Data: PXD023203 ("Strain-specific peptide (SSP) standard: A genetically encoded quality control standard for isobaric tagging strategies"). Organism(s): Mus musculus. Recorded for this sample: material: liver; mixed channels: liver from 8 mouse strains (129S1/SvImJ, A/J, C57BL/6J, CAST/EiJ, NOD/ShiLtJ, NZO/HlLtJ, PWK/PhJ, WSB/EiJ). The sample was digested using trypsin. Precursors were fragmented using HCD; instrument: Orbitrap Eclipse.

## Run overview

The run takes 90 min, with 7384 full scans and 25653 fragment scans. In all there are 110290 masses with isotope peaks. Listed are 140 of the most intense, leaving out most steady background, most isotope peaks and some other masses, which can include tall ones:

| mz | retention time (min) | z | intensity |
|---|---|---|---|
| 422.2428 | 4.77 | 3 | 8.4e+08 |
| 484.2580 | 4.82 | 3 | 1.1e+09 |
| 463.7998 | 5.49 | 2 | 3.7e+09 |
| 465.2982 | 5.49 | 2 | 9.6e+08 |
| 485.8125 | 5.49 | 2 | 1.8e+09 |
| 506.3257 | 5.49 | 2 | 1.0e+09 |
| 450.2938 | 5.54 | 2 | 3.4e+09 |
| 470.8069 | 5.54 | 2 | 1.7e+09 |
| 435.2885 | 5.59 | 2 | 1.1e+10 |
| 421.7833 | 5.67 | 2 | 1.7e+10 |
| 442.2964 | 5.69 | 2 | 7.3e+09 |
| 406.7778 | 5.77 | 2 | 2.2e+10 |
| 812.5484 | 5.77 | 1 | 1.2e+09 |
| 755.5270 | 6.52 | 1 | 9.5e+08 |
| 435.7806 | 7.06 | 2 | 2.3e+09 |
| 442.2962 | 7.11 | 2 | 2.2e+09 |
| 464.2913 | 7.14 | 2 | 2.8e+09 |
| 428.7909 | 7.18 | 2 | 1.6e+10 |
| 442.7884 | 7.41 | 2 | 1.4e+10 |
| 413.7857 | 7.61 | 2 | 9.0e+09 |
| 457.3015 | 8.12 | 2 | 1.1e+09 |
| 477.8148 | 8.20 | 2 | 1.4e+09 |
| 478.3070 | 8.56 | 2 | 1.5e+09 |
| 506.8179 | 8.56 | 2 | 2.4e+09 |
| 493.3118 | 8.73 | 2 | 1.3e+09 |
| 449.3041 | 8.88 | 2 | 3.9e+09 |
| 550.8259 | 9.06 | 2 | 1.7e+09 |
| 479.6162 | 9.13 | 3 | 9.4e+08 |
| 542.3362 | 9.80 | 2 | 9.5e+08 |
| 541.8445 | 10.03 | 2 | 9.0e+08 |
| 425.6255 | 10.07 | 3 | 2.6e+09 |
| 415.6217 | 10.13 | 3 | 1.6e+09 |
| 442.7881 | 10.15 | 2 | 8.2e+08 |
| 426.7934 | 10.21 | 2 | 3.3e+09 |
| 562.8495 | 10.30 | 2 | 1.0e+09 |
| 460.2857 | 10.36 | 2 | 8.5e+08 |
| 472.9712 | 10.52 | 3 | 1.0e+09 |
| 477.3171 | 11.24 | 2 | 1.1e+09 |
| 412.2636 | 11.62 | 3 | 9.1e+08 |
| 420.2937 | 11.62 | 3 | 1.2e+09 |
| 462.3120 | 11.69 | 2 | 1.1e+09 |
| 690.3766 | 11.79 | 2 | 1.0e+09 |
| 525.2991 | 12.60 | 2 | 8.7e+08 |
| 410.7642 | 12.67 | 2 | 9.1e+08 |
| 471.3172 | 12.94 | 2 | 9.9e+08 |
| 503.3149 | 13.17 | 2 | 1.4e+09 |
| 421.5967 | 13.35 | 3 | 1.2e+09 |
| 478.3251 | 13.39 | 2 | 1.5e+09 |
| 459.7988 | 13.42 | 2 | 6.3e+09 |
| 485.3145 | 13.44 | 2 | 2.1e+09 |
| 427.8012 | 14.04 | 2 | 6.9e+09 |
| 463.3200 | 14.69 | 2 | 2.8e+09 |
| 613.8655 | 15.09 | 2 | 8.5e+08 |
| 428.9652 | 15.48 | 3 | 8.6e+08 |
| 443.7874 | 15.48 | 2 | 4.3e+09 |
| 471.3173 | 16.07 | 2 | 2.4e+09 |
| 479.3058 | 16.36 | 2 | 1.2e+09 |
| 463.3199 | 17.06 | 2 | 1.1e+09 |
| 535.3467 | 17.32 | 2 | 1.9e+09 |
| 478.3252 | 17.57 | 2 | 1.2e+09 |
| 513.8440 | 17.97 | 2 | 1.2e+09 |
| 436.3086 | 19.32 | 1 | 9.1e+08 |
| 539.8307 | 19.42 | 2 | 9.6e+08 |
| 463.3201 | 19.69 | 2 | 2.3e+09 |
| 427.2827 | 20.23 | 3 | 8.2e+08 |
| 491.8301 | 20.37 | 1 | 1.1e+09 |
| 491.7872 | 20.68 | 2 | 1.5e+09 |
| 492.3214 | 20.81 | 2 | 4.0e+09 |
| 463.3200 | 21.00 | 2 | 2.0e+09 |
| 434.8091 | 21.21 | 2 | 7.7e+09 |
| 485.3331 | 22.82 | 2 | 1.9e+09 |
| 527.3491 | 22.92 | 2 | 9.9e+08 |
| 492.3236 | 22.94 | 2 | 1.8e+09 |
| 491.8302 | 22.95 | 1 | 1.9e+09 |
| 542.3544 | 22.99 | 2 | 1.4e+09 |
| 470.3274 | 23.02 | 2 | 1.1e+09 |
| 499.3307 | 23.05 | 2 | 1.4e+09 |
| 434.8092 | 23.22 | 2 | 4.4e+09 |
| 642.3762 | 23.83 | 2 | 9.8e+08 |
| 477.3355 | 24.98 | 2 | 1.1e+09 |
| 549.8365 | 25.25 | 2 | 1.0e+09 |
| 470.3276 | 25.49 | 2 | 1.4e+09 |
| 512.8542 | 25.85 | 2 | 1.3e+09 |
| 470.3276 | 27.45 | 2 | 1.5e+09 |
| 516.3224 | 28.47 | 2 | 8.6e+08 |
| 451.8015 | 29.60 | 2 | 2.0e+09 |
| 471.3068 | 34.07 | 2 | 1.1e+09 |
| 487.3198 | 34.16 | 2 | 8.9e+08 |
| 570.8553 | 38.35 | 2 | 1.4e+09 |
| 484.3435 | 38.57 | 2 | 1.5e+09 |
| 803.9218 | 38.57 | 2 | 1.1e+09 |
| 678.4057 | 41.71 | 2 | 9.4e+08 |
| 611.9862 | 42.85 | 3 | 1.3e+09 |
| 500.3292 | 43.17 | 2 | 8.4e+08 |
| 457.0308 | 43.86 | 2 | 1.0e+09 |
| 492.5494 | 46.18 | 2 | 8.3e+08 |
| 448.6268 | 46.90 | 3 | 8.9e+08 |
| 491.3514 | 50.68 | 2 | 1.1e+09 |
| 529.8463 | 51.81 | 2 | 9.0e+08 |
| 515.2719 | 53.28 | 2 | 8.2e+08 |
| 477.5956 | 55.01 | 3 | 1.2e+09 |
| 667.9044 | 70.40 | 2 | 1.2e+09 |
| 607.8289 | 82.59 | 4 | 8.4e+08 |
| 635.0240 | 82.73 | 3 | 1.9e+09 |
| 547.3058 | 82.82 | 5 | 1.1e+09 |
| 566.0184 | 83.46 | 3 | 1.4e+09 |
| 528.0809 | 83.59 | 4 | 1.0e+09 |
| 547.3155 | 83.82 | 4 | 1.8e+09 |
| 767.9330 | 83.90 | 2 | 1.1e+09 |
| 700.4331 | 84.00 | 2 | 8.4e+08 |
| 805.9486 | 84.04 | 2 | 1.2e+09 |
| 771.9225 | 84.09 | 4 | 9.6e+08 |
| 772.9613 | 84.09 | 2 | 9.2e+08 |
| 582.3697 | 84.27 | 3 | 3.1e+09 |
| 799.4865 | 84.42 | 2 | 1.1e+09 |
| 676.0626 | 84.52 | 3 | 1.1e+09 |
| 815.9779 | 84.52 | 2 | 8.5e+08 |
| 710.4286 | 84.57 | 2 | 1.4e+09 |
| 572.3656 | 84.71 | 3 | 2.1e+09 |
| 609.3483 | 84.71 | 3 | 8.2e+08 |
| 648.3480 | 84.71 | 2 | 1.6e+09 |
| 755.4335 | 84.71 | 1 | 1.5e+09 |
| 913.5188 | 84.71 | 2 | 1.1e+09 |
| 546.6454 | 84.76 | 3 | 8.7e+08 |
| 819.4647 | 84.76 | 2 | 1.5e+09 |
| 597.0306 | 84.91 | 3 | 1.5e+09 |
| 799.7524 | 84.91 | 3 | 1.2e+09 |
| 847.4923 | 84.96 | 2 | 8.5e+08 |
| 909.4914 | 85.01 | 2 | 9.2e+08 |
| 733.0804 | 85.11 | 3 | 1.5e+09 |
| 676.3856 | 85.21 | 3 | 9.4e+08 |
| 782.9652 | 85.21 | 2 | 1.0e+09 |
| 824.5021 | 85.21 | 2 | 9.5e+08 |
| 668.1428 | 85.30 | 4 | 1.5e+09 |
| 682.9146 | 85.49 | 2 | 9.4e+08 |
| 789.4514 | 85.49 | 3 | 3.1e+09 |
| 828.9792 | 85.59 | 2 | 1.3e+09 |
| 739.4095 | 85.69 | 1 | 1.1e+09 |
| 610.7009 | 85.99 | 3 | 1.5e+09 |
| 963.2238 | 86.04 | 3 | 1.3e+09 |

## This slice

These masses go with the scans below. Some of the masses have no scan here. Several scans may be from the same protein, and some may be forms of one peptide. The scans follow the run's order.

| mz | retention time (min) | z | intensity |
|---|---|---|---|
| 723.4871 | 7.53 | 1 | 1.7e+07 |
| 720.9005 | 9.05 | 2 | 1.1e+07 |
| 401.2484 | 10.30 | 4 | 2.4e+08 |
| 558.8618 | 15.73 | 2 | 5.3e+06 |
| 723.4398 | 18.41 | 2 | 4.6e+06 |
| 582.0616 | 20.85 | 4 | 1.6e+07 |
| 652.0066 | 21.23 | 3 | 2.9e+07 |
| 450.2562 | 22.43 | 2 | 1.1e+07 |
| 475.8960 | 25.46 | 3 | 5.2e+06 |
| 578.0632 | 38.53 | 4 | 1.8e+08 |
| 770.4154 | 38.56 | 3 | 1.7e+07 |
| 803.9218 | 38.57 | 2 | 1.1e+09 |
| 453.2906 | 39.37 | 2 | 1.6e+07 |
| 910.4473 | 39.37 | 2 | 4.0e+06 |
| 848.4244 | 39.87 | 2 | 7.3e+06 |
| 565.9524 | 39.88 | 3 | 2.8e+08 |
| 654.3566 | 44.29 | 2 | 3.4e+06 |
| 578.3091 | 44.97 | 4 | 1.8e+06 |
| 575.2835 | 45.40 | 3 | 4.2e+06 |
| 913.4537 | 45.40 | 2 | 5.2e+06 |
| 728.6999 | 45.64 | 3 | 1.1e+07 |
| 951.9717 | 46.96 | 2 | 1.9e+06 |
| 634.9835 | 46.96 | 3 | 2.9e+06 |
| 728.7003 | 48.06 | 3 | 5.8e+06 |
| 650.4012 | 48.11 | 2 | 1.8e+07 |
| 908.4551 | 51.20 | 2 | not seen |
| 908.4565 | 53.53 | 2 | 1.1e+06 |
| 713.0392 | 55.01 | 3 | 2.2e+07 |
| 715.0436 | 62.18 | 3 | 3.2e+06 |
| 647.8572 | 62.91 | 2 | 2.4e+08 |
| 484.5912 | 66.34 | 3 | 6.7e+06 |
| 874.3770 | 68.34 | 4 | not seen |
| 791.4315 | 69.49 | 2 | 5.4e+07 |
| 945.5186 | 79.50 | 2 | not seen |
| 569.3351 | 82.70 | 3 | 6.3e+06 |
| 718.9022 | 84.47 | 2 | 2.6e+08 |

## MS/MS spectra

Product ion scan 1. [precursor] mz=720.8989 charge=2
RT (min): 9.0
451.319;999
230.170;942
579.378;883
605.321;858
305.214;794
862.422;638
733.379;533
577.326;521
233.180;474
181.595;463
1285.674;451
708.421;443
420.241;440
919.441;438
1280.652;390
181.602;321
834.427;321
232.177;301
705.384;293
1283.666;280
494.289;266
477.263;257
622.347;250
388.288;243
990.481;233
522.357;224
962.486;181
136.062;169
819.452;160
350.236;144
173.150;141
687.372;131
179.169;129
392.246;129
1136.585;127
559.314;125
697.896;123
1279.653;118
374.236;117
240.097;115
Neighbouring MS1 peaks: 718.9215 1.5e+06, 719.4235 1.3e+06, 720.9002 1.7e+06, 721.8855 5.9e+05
Top candidate: (+304.21)-S(+27.99)GQQEGAK(+304.21)
Chance of being right: 0.80
Competing matches: -
Peak labels: 305.214: tag ion, 392.246: a1, 420.241: b1, 451.319: y1, 477.263: b2, 522.357: y2, 577.326: a3, 579.378: y3, 605.321: b3, 705.384: a4, 708.421: y4, 733.379: b4, 819.452: y5-17, 834.427: a5, 862.422: b5, 919.441: b6, 962.486: a7, 990.481: b7

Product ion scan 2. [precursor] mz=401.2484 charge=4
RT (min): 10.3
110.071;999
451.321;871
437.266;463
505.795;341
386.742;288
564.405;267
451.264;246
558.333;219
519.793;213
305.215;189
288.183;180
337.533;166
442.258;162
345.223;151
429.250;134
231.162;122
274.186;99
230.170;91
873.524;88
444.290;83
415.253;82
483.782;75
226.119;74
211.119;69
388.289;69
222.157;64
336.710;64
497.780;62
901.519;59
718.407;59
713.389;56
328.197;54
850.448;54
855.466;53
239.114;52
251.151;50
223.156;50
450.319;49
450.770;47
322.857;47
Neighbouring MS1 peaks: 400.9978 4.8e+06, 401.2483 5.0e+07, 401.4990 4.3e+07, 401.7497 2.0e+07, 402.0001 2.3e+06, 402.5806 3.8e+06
Top candidate: (+304.21)-RNPQTHLK(+304.21)
Chance of being right: 0.99
Competing matches: -
Peak labels: 110.071: H immonium, 211.119: int. TH-28, 223.156: int. HL-28, 226.119: int. PQ, 231.162: b1(2+), 239.114: int. TH, 251.151: int. HL, 288.183: b2(2+), 305.215: tag ion, 328.197: b3-17(2+), 336.710: b3(2+), 442.258: b5-18(2+), 451.264: b5(2+), 451.321: y1, 519.793: b6(2+), 558.333: b2-17, 564.405: y2, 873.524: a5, 901.519: b5

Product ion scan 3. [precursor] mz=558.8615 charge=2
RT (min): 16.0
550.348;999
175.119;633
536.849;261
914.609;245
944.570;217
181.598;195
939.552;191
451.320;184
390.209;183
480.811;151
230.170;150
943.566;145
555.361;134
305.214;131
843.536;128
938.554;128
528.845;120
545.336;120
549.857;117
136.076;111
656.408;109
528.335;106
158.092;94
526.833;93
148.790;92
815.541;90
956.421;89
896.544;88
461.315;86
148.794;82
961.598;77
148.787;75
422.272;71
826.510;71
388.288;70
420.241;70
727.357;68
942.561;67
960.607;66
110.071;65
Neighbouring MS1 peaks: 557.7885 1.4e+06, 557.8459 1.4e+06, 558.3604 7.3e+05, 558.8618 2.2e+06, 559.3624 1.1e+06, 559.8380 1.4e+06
Top candidate: (+304.21)-RTPIAVR
Chance of being right: 0.95
Competing matches: -
Peak labels: 158.092: y1-17, 175.119: y1, 305.214: tag ion, 422.272: b5(2+), 461.315: b1, 545.336: b2-17, 549.857: p-18(2+), 550.348: p-17(2+), 555.361: y5, 656.408: y6, 815.541: a5, 826.510: b5-17, 843.536: b5

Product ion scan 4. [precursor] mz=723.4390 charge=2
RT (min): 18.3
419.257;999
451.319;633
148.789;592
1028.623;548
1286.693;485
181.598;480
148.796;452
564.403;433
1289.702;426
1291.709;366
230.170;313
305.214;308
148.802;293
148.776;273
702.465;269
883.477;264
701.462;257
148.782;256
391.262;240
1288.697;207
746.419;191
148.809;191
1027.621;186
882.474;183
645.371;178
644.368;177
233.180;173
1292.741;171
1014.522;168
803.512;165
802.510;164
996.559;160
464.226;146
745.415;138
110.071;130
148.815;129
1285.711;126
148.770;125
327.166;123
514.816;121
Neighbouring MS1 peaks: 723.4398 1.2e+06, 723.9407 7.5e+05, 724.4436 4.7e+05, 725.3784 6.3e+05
Compared with scan 2, the neutral mass is about 156.10 Da lighter. The peaks in common include scan 2's y1 and y2. Shifted by that mass: scan 2's b5 to 745.415 (b4 here).
Top candidate: (+304.21)-NPQTHLK(+304.21)
Chance of being right: 0.99
Competing matches: -
Peak labels: 110.071: H immonium, 305.214: tag ion, 327.166: int. PQT, 391.262: a1, 419.257: b1, 451.319: y1, 464.226: int. PQTH, 564.403: y2, 644.368: b3, 701.462: y3, 745.415: b4, 802.510: y4, 803.512: y4 iso1, 882.474: b5, 1027.621: y6

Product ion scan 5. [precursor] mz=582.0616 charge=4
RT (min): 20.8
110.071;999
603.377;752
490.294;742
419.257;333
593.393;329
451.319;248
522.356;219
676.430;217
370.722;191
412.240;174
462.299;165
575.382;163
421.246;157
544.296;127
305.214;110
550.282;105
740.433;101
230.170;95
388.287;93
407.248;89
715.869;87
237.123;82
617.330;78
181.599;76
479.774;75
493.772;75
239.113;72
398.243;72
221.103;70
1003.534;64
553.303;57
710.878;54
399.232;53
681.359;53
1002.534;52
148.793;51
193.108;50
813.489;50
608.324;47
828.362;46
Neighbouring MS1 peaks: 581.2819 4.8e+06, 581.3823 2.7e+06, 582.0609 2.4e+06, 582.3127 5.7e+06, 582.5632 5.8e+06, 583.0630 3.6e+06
Top candidate: (+304.21)-NAIHTYTQAGSHM(+15.99)AAK(+304.21)
Chance of being right: 0.95
Competing matches: (+304.21)-NAIHTYTQAGSH(+15.99)MAAK(+304.21) (0.05)
The peaks do not settle the modification site.
Peak labels for the first candidate: 110.071: H immonium, 221.103: int. HT-18, 239.113: int. HT, 305.214: tag ion, 370.722: b4(2+), 412.240: b5-18(2+), 419.257: b1, 421.246: b5(2+), 451.319: y1, 462.299: a2, 490.294: b2, 493.772: b6-18(2+), 522.356: y2, 544.296: b7-18(2+), 553.303: b7(2+), 575.382: a3, 593.393: y3, 603.377: b3, 608.324: b8-18(2+), 617.330: b8(2+), 676.430: y4-64, 681.359: b10(2+), 715.869: b11-18(2+), 740.433: b4, 813.489: y5-64, 1003.534: y7-18

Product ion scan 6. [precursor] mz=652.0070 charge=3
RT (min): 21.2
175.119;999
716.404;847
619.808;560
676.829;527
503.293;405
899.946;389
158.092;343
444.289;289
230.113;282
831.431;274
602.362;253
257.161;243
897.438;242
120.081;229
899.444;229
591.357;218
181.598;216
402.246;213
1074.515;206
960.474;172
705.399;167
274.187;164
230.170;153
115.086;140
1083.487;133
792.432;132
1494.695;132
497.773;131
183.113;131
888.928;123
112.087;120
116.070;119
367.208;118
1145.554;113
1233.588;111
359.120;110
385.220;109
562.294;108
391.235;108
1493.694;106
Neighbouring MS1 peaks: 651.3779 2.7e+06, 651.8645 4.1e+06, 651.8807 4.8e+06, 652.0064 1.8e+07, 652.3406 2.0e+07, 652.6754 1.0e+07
Top candidate: (+304.21)-RFNSANEDNVTQVR
Chance of being right: 0.99
Competing matches: -
Peak labels: 112.087: R-17 immonium, 120.081: F immonium, 158.092: y1-17, 175.119: y1, 230.113: int. TQ, 257.161: y2-17, 274.187: y2, 359.120: int. NED, 385.220: y3-17, 402.246: y3, 497.773: b6(2+), 503.293: y4, 562.294: b7(2+), 591.357: b2-17, 602.362: y5, 619.808: b8(2+), 676.829: b9(2+), 705.399: b3-17, 716.404: y6, 792.432: b4-17, 831.431: y7, 960.474: y8, 1074.515: y9, 1145.554: y10, 1493.694: y13, 1494.695: y13 iso1

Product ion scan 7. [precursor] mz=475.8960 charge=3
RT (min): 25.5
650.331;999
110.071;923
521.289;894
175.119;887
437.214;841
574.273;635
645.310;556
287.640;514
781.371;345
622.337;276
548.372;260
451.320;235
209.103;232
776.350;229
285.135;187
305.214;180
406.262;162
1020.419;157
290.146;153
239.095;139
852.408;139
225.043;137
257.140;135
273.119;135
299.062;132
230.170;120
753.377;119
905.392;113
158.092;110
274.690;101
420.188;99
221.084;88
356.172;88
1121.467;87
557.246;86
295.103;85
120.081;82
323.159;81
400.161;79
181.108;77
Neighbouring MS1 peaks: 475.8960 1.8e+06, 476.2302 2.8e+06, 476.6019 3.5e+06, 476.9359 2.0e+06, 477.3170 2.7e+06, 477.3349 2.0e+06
Top candidate: (+304.21)-TDEMAHFDR
Chance of being right: 0.99
Competing matches: -
Peak labels: 110.071: H immonium, 120.081: F immonium, 158.092: y1-17, 175.119: y1, 181.108: int. AH-28, 209.103: int. AH, 257.140: int. HF-28, 273.119: y2-17, 285.135: int. HF, 287.640: y4(2+), 290.146: y2, 305.214: tag ion, 323.159: y5(2+), 356.172: int. AHF, 400.161: int. HFD, 406.262: b1, 420.188: y3-17, 437.214: y3, 521.289: b2, 557.246: y4-17, 574.273: y4, 622.337: a3, 645.310: y5, 650.331: b3, 753.377: a4, 776.350: y6, 781.371: b4, 852.408: b5, 905.392: y7, 1020.419: y8

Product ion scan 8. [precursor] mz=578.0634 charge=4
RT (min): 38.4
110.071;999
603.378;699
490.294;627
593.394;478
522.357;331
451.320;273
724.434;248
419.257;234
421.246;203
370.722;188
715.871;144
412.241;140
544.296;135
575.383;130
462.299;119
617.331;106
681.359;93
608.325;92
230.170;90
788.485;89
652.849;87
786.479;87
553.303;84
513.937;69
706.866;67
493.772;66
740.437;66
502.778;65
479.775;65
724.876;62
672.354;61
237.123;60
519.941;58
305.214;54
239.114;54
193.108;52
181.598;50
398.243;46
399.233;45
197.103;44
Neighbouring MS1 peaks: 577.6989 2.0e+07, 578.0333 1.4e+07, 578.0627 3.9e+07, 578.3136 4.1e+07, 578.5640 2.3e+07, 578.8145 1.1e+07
Relative to scan 5, the neutral mass is about 15.99 Da lighter. The peaks in common include scan 5's b4(2+), b5(2+), b7(2+), b8(2+), b10(2+), y1, y2 and y3.
Top candidate: (+304.21)-NAIHTYTQAGSHMAAK(+304.21)
Chance of being right: 0.99
Competing matches: -
Peak labels: 110.071: H immonium, 239.114: int. HT, 305.214: tag ion, 370.722: b4(2+), 412.241: b5-18(2+), 419.257: b1, 421.246: b5(2+), 451.320: y1, 462.299: a2, 490.294: b2, 493.772: b6-18(2+), 502.778: b6(2+), 522.357: y2, 544.296: b7-18(2+), 553.303: b7(2+), 575.383: a3, 593.394: y3, 603.378: b3, 608.325: b8-18(2+), 617.331: b8(2+), 652.849: b9(2+), 672.354: b10-18(2+), 681.359: b10(2+), 715.871: b11-18(2+), 724.434: y4, 724.876: b11(2+), 740.437: b4

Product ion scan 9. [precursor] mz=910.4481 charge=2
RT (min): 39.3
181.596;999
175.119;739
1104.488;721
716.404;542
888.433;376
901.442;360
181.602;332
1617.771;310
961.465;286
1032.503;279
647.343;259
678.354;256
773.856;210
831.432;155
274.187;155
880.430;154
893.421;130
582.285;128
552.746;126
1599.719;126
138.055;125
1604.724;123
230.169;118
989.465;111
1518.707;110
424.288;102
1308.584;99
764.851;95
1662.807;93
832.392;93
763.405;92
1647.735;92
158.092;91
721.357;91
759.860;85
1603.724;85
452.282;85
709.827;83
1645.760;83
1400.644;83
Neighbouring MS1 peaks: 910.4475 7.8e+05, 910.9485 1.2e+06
Top candidate: (+304.21)-FNSANEDNVTQVR with a sodium ion in place of a proton (+21.982 Da) (unlocalised)
Chance of being right: 0.40
Competing matches: -
Peak labels: 158.092: y1-17, 175.119: y1, 274.187: y2, 424.288: a1, 452.282: b1, 716.404: y6, 831.432: y7, 901.442: p-18(2+), 961.465: a6, 989.465: b6, 1104.488: b7, 1400.644: b10-18, 1617.771: a12, 1645.760: b12

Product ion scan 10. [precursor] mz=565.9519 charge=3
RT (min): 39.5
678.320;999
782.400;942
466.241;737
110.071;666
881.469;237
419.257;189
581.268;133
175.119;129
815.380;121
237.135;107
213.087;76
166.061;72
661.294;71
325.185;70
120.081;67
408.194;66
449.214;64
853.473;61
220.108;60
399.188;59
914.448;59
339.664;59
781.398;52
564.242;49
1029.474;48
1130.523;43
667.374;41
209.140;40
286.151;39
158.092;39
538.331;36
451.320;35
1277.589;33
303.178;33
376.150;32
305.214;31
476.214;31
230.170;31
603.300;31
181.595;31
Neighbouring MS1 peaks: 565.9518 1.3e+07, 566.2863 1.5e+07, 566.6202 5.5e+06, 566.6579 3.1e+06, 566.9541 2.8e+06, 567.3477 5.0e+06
Top candidate: (+304.21)-NFTDVHPDYGAR
Chance of being right: 0.99
Competing matches: -
Peak labels: 110.071: H immonium, 120.081: F immonium, 158.092: y1-17, 175.119: y1, 209.140: int. VH-28, 213.087: int. PD, 237.135: int. VH, 286.151: y3-17, 303.178: y3, 305.214: tag ion, 339.664: y6(2+), 376.150: int. PDY, 399.188: y7-18(2+), 408.194: y7(2+), 419.257: b1, 449.214: y4-17, 466.241: y4, 538.331: a2, 564.242: y5-17, 581.268: y5, 661.294: y6-17, 667.374: b3, 678.320: y6, 782.400: b4, 815.380: y7, 853.473: a5, 881.469: b5, 914.448: y8, 1029.474: y9, 1130.523: y10, 1277.589: y11

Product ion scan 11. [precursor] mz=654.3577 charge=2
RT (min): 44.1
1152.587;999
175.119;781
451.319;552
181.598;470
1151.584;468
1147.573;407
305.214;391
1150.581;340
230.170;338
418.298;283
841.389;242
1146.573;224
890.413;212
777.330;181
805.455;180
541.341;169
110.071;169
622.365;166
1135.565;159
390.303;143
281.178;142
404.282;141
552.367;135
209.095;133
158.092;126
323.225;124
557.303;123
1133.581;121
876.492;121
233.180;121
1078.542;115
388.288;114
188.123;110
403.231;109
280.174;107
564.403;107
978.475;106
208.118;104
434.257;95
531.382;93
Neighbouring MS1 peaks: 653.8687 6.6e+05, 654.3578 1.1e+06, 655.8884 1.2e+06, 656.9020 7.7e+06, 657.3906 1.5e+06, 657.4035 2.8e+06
Top candidate: (+304.21)-LLCGGGAAADR
Chance of being right: 0.99
Competing matches: -
Peak labels: 158.092: y1-17, 175.119: y1, 305.214: tag ion, 390.303: a1, 418.298: b1, 531.382: b2, 777.330: y9, 805.455: b6, 876.492: b7, 890.413: y10

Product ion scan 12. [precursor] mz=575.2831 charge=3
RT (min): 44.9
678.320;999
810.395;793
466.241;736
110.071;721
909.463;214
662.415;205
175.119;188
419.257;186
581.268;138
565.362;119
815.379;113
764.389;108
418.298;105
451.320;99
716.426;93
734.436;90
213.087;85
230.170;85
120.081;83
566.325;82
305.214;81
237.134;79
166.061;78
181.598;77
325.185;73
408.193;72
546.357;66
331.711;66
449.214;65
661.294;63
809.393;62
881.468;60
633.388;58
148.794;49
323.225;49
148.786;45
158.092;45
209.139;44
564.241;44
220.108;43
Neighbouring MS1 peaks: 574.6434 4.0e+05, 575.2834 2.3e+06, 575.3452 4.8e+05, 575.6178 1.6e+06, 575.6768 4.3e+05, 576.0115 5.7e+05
Against scan 10, this peptide measures about 27.99 Da heavier. The peaks in common include that scan's b1, y1, y4, y5, y6, y7 and y7(2+). Moved by the same mass: that scan's b4 to 810.395, b5 to 909.463.
Top candidate: (+304.21)-NFT(+27.99)DVHPDYGAR
Chance of being right: 0.90
Competing matches: -
Peak labels: 110.071: H immonium, 120.081: F immonium, 158.092: y1-17, 175.119: y1, 209.139: int. VH-28, 213.087: int. PD, 237.134: int. VH, 305.214: tag ion, 408.193: y7(2+), 419.257: b1, 449.214: y4-17, 466.241: y4, 564.241: y5-17, 566.325: b2, 581.268: y5, 661.294: y6-17, 678.320: y6, 810.395: b4, 815.379: y7, 881.468: a5, 909.463: b5

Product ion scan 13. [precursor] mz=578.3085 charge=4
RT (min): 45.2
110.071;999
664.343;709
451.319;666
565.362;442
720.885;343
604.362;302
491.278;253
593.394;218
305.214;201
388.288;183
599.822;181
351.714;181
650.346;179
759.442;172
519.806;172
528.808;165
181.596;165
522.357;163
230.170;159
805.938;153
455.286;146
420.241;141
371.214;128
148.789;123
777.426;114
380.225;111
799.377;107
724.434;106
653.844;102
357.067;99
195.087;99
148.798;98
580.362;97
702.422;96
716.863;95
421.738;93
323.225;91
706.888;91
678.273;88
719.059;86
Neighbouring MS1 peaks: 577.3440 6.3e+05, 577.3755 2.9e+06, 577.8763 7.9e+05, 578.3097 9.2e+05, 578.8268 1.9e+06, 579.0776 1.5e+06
Against scan 8, the neutral mass is about 0.98 Da heavier. The peaks in common include that scan's y1, y2, y3 and y4. Moved by the same mass, divided by the ion's charge: scan 8's b1 to 420.241, b2 to 491.278, b3 to 604.362, b4(2+) to 371.214, b5(2+) to 421.738.
Top candidate: (+304.21)-N(+0.98)AIHTYTQAGSHMAAK(+304.21)
Chance of being right: 0.99
Competing matches: -
Peak labels: 110.071: H immonium, 305.214: tag ion, 371.214: b4(2+), 420.241: b1, 421.738: b5(2+), 451.319: y1, 491.278: b2, 522.357: y2, 593.394: y3, 604.362: b3, 724.434: y4

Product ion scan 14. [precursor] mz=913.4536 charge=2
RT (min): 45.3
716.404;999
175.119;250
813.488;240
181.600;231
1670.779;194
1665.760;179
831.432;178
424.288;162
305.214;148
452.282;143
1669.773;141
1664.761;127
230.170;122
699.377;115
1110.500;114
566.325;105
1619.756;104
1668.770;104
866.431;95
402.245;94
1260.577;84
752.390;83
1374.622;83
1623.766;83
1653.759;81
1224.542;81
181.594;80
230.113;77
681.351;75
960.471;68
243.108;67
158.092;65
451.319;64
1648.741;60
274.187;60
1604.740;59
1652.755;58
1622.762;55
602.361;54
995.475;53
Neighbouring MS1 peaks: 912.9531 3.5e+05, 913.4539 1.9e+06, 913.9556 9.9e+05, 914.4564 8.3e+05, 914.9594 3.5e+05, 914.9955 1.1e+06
Against scan 6, the neutral mass is about 128.11 Da lighter. Shared peaks include that scan's y1, y2, y3, y5, y6, y7 and y8.
Top candidate: (+304.21)-FNS(+27.99)ANEDNVTQVR
Chance of being right: 0.90
Competing matches: -
Peak labels: 158.092: y1-17, 175.119: y1, 230.113: int. TQ, 274.187: y2, 305.214: tag ion, 402.245: y3, 424.288: a1, 452.282: b1, 566.325: b2, 602.361: y5, 681.351: b3, 699.377: y6-17, 716.404: y6, 752.390: b4, 831.432: y7, 866.431: b5, 960.471: y8, 995.475: b6, 1110.500: b7, 1224.542: b8, 1260.577: y11, 1374.622: y12

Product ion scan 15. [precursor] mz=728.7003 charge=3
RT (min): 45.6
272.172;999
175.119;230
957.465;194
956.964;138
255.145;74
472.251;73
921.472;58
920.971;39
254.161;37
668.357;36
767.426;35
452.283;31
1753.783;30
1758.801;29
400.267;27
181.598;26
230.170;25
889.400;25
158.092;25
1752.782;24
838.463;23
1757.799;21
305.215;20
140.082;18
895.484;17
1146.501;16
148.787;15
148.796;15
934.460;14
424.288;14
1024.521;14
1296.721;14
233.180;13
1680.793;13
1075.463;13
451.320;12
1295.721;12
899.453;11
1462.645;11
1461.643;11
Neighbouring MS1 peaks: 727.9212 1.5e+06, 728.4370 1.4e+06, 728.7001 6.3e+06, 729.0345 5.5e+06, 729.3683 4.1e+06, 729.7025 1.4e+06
Top candidate: (+304.21)-FS(+27.99)TVAGESGSADTVRDPR
Chance of being right: 0.50
Competing matches: (+304.21)-FST(+27.99)VAGESGSADTVRDPR (0.40)
The peaks do not settle the modification site.
Peak labels for the first candidate: 158.092: y1-17, 175.119: y1, 254.161: y2-18, 255.145: y2-17, 272.172: y2, 305.215: tag ion, 424.288: a1, 452.283: b1, 472.251: int. DTVR, 668.357: b3, 767.426: b4, 838.463: b5, 895.484: b6, 899.453: b15(2+), 956.964: b16(2+), 957.465: b16(2+) iso1, 1024.521: b7

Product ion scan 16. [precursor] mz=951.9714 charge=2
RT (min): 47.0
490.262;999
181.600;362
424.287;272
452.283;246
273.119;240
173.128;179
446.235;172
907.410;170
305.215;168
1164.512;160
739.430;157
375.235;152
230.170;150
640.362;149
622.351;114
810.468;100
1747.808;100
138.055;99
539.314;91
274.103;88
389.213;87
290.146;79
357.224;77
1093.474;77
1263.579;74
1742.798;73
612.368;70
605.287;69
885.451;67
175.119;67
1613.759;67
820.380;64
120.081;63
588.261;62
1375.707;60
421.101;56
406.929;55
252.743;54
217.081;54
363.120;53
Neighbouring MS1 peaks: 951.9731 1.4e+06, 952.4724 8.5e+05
Top candidate: (+304.21)-FSTVAGESGSADTVRD
Chance of being right: 0.99
Competing matches: -
Peak labels: 120.081: F immonium, 217.081: int. ES, 273.119: y2-17, 274.103: int. GES, 290.146: y2, 305.215: tag ion, 357.224: int. TVR, 389.213: y3, 424.287: a1, 452.283: b1, 490.262: y4, 539.314: b2, 588.261: y5-17, 605.287: y5, 612.368: a3, 622.351: b3-18, 640.362: b3, 739.430: b4, 810.468: b5, 820.380: y8, 885.451: b15(2+), 907.410: y9, 1093.474: y11, 1164.512: y12, 1263.579: y13

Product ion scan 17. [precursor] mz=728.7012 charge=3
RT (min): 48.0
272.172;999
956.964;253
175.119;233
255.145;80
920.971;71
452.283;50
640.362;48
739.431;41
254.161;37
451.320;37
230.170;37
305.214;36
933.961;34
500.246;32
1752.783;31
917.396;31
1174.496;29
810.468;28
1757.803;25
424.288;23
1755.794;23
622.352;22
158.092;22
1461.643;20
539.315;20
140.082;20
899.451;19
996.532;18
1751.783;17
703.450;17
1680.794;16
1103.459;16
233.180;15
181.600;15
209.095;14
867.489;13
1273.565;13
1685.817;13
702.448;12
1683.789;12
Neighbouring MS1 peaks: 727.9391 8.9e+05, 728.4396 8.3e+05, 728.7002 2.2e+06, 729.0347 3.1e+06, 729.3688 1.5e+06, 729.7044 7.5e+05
Top candidate: (+304.21)-FSTVAGESGS(+27.99)ADTVRDPR
Chance of being right: 0.30
Competing matches: (+304.21)-FSTVAGES(+27.99)GSADTVRDPR (0.30); (+304.21)-FSTVAGESGSADT(+27.99)VRDPR (0.25)
The peaks do not settle the modification site.
Peak labels for the first candidate: 158.092: y1-17, 175.119: y1, 254.161: y2-18, 255.145: y2-17, 272.172: y2, 305.214: tag ion, 424.288: a1, 452.283: b1, 539.315: b2, 622.352: b3-18, 640.362: b3, 739.431: b4, 810.468: b5, 867.489: b6, 899.451: b15(2+), 956.964: b16(2+), 996.532: b7

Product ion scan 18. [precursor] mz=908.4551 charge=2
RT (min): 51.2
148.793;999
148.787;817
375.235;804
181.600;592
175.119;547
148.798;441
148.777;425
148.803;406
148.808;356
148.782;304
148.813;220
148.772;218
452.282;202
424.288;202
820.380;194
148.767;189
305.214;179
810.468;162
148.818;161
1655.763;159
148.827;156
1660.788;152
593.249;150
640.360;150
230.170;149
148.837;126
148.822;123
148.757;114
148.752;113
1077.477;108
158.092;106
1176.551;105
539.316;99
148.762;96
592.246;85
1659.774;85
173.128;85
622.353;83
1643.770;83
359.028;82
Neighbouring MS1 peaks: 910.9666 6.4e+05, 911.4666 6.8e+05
Top candidate: (+304.21)-FSTVAGES(+27.99)GSADTVR
Chance of being right: 0.45
Competing matches: (+304.21)-FSTVAGESGS(+27.99)ADTVR (0.45)
The peaks do not settle the modification site.
Peak labels for the first candidate: 158.092: y1-17, 175.119: y1, 305.214: tag ion, 375.235: y3, 424.288: a1, 452.282: b1, 539.316: b2, 622.353: b3-18, 640.360: b3, 810.468: b5, 820.380: y8, 1077.477: y11, 1176.551: y12

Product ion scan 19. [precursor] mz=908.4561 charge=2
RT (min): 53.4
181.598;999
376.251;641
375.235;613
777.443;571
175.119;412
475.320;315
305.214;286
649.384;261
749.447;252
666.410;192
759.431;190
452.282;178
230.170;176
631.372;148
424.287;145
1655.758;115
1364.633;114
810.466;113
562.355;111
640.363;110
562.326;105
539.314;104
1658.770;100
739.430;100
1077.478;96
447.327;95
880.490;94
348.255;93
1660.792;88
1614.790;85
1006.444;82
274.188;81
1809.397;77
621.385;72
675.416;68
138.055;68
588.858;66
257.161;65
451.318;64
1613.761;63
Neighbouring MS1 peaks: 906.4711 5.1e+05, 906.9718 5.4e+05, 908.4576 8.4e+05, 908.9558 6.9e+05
Top candidate: (+304.21)-FSTVAGES(+27.99)GSADTVR
Chance of being right: 0.40
Competing matches: (+304.21)-FSTVAGESGS(+27.99)ADTVR (0.40)
The peaks do not settle the modification site.
Peak labels for the first candidate: 175.119: y1, 257.161: y2-17, 274.188: y2, 305.214: tag ion, 375.235: y3, 424.287: a1, 452.282: b1, 539.314: b2, 640.363: b3, 739.430: b4, 810.466: b5, 1006.444: y10, 1077.478: y11, 1364.633: y14

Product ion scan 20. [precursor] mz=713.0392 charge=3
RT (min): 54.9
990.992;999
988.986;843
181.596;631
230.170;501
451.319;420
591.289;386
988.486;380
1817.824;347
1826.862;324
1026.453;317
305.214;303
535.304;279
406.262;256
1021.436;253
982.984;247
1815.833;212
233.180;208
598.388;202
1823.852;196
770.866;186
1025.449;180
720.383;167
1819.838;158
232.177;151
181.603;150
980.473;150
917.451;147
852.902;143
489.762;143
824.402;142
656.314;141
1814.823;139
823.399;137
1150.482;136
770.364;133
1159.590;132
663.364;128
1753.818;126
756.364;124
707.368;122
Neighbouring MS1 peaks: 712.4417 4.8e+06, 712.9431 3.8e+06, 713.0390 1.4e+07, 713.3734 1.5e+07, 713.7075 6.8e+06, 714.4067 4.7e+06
Top candidate: not identified

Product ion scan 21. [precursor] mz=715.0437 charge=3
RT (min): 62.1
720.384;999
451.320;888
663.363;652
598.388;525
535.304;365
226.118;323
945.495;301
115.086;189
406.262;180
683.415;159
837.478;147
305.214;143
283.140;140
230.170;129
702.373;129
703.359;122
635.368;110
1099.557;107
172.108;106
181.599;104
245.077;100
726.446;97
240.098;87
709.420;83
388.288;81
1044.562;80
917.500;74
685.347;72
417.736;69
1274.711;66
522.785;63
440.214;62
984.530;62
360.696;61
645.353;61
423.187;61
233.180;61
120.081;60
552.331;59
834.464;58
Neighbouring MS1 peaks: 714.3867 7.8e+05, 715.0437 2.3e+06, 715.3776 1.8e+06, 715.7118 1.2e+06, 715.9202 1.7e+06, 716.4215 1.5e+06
Top candidate: (+304.21)-TEQGPQVDET(+27.99)QFK(+304.21)
Chance of being right: 0.90
Competing matches: -
Peak labels: 120.081: F immonium, 226.118: int. PQ, 245.077: int. DE, 283.140: int. QGP, 305.214: tag ion, 406.262: b1, 440.214: int. PQVD, 451.320: y1, 535.304: b2, 598.388: y2, 635.368: a3, 645.353: b3-18, 663.363: b3, 702.373: b4-18, 703.359: b4-17, 709.420: y3-17, 720.384: b4, 726.446: y3, 837.478: y4-18, 917.500: a6, 945.495: b6, 984.530: y5, 1044.562: b7, 1099.557: y6

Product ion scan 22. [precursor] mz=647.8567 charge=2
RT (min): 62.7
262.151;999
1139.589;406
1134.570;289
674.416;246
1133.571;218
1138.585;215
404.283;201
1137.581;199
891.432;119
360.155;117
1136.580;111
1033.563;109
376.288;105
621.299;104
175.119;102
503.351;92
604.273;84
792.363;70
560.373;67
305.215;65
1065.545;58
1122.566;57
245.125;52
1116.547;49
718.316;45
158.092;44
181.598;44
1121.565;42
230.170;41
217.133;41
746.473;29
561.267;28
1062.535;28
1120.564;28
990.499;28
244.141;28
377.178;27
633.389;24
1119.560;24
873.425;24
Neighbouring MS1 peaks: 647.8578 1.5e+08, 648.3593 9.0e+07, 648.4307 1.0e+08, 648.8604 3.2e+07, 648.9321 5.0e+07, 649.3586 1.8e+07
Top candidate: (+304.21)-VVGNPFDSR
Chance of being right: 0.99
Competing matches: -
Peak labels: 158.092: y1-17, 175.119: y1, 244.141: y2-18, 245.125: y2-17, 262.151: y2, 305.215: tag ion, 360.155: y3-17, 376.288: a1, 377.178: y3, 404.283: b1, 503.351: b2, 560.373: b3, 604.273: y5-17, 621.299: y5, 674.416: b4, 718.316: y6-17, 792.363: y7, 873.425: y8-18, 891.432: y8, 1033.563: b7

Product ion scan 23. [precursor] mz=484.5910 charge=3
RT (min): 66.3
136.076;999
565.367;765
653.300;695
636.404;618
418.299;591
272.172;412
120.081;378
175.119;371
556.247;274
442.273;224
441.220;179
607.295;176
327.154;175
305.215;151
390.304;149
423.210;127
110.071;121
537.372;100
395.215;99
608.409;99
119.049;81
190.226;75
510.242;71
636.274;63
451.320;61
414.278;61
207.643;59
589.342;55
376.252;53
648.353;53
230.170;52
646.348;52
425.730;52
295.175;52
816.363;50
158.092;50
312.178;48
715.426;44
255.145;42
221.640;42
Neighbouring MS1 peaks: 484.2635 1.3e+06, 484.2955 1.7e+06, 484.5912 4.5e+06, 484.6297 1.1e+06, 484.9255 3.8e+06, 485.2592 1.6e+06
Top candidate: (+304.21)-LFAYPDT(+27.99)HR
Chance of being right: 0.90
Competing matches: -
Peak labels: 110.071: H immonium, 120.081: F immonium, 136.076: Y immonium, 158.092: y1-17, 175.119: y1, 305.215: tag ion, 312.178: y2, 327.154: y5(2+), 390.304: a1, 418.299: b1, 423.210: y3-18, 441.220: y3, 537.372: a2, 556.247: y4, 565.367: b2, 608.409: a3, 636.274: y5-17, 636.404: b3, 653.300: y5, 816.363: y6

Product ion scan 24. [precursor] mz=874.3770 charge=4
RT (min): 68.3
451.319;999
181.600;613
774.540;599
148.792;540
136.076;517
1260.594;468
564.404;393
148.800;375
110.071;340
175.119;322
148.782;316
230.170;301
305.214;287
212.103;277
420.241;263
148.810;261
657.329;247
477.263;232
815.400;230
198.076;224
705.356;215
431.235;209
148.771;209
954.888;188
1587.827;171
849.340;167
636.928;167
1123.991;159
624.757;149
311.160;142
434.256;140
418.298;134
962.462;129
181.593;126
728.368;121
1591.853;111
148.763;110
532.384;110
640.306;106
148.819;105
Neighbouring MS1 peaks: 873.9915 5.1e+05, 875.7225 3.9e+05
Top candidate: unassigned

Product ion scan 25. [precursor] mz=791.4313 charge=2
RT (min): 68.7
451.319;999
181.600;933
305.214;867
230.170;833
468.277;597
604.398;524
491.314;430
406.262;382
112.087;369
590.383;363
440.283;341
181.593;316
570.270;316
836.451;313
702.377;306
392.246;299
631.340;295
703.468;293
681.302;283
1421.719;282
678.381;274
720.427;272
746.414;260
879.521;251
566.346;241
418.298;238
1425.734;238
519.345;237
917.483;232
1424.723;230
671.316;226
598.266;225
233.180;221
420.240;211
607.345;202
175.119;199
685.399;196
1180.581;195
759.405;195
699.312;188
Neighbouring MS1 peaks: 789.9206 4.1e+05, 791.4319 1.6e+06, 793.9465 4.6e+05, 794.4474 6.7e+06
Top candidate: (+304.21)-YYAGWADK(+304.21)
Chance of being right: 0.99
Competing matches: -
Peak labels: 305.214: tag ion, 440.283: a1, 451.319: y1, 468.277: b1, 566.346: y2, 631.340: b2, 702.377: b3, 759.405: b4

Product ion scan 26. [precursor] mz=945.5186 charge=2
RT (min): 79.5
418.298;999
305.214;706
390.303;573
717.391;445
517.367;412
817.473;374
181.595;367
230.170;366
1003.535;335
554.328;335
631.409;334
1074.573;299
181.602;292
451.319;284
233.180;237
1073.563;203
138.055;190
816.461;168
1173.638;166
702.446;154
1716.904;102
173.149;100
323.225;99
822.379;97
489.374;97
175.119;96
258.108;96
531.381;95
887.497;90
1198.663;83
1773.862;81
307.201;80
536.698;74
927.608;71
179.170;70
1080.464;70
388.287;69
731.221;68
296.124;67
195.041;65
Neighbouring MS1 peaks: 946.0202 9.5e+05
Top candidate: (+304.21)-LVNADGEAVYCK(+304.21)
Chance of being right: 0.99
Competing matches: -
Peak labels: 258.108: int. GEA, 305.214: tag ion, 390.303: a1, 418.298: b1, 451.319: y1, 489.374: a2, 517.367: b2, 554.328: y2, 631.409: b3, 702.446: b4, 717.391: y3, 816.461: y4, 817.473: b5, 887.497: y5, 1003.535: b7, 1073.563: y7, 1074.573: b8, 1173.638: b9

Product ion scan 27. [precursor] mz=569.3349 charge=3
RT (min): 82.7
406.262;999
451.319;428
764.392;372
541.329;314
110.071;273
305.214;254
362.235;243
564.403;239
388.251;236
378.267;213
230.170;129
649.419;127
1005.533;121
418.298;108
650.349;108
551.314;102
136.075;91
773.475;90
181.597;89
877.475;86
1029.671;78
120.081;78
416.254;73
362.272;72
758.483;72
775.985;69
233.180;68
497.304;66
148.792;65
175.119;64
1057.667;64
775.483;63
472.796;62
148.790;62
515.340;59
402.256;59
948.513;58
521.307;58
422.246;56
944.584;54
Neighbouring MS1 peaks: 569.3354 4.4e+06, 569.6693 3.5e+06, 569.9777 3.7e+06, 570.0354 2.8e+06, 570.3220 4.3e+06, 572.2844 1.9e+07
Top candidate: (+304.21)-LCENIAGHLK(+304.21)
Chance of being right: 0.99
Competing matches: -
Peak labels: 110.071: H immonium, 305.214: tag ion, 418.298: b1, 451.319: y1, 521.307: b2, 564.403: y2, 650.349: b3, 758.483: y4, 764.392: b4, 877.475: b5, 948.513: b6, 1005.533: b7

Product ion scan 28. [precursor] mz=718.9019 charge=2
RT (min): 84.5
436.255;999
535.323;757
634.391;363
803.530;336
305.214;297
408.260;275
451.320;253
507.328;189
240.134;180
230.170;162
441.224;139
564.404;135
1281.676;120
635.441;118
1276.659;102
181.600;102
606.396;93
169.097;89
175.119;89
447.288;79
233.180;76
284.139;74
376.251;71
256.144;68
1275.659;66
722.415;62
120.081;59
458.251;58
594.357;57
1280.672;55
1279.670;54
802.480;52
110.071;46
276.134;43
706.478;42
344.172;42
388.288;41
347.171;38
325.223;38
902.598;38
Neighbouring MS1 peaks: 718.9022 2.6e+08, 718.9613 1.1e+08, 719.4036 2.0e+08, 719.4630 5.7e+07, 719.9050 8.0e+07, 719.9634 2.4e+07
Top candidate: (+304.21)-AAFQLGSPWR
Chance of being right: 0.90
Competing matches: -
Peak labels: 120.081: F immonium, 175.119: y1, 305.214: tag ion, 344.172: y2-17, 376.251: b1, 441.224: y3-17, 447.288: b2, 458.251: y3, 594.357: b3, 722.415: b4

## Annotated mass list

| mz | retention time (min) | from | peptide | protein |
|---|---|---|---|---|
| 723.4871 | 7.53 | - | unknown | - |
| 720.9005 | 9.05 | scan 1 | (+304.21)-S(+27.99)GQQEGAK(+304.21) (uncertain) | Aldh2, if the peptide is right |
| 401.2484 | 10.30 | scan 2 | (+304.21)-RNPQTHLK(+304.21) | Cat |
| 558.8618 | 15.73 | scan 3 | (+304.21)-RTPIAVR | Cat |
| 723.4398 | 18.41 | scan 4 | (+304.21)-NPQTHLK(+304.21) | Cat |
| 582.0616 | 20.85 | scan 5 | (+304.21)-NAIHTYTQAGSHM(+15.99)AAK(+304.21) (site uncertain) | Cat |
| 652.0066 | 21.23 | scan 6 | (+304.21)-RFNSANEDNVTQVR | Cat |
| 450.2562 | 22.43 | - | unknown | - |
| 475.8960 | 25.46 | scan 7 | (+304.21)-TDEMAHFDR | Cat |
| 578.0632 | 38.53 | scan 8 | (+304.21)-NAIHTYTQAGSHMAAK(+304.21) | Cat |
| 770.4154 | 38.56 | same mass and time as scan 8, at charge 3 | (+304.21)-NAIHTYTQAGSHMAAK(+304.21) | Cat |
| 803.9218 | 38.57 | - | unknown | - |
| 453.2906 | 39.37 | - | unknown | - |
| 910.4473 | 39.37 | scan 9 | (+304.21)-FNSANEDNVTQVR and a sodium ion in place of a proton (+21.982 Da), position not fixed by the fragments (only a guess) | Cat, if the peptide is right |
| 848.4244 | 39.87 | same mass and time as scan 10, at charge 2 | (+304.21)-NFTDVHPDYGAR | Cat |
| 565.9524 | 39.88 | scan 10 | (+304.21)-NFTDVHPDYGAR | Cat |
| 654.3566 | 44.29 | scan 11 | (+304.21)-LLCGGGAAADR | Aldh2 |
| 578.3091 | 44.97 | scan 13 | (+304.21)-N(+0.98)AIHTYTQAGSHMAAK(+304.21) | Cat |
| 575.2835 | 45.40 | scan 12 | (+304.21)-NFT(+27.99)DVHPDYGAR | Cat |
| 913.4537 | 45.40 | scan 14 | (+304.21)-FNS(+27.99)ANEDNVTQVR | Cat |
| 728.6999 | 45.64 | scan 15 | (+304.21)-FS(+27.99)TVAGESGSADTVRDPR (site uncertain) | a variant or close relative of Cat |
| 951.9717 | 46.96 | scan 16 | (+304.21)-FSTVAGESGSADTVRD | a variant or close relative of Cat |
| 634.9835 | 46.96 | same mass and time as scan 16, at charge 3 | (+304.21)-FSTVAGESGSADTVRD | a variant or close relative of Cat |
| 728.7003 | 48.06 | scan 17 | (+304.21)-FSTVAGESGS(+27.99)ADTVRDPR (site uncertain) | a variant or close relative of Cat |
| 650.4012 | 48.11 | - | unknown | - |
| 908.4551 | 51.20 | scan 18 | (+304.21)-FSTVAGES(+27.99)GSADTVR (site uncertain) | a variant or close relative of Cat |
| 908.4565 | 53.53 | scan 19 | (+304.21)-FSTVAGES(+27.99)GSADTVR (site uncertain) | a variant or close relative of Cat |
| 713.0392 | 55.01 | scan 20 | unknown | - |
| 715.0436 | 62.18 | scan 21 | (+304.21)-TEQGPQVDET(+27.99)QFK(+304.21) | Aldh2 |
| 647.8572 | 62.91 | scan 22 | (+304.21)-VVGNPFDSR | Aldh2 |
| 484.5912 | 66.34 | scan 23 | (+304.21)-LFAYPDT(+27.99)HR | Cat |
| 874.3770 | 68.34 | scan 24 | unknown | - |
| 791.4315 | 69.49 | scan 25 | (+304.21)-YYAGWADK(+304.21) | Aldh2 (or a close relative) |
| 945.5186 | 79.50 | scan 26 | (+304.21)-LVNADGEAVYCK(+304.21) | Cat |
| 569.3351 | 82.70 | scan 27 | (+304.21)-LCENIAGHLK(+304.21) | Cat |
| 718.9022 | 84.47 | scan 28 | (+304.21)-AAFQLGSPWR | Aldh2 |

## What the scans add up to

- Scans 2, 3, 4, 5, 6, 7, 8, 10, 12, 13, 14, 15, 16, 17, 18, 19, 23, 26 and 27: 14 peptides of Catalase (Cat, P24270) or of its close relatives. Scan 9 may belong here too.
- Scans 11, 21, 22, 25 and 28: 5 peptides of Aldehyde dehydrogenase, mitochondrial (Aldh2, P47738). These scans cover residues 87-96, 150-157, 349-370 and 386-396 of its 519 residues. 1 of the peptides could also come from a close relative. Scan 1 may belong here too.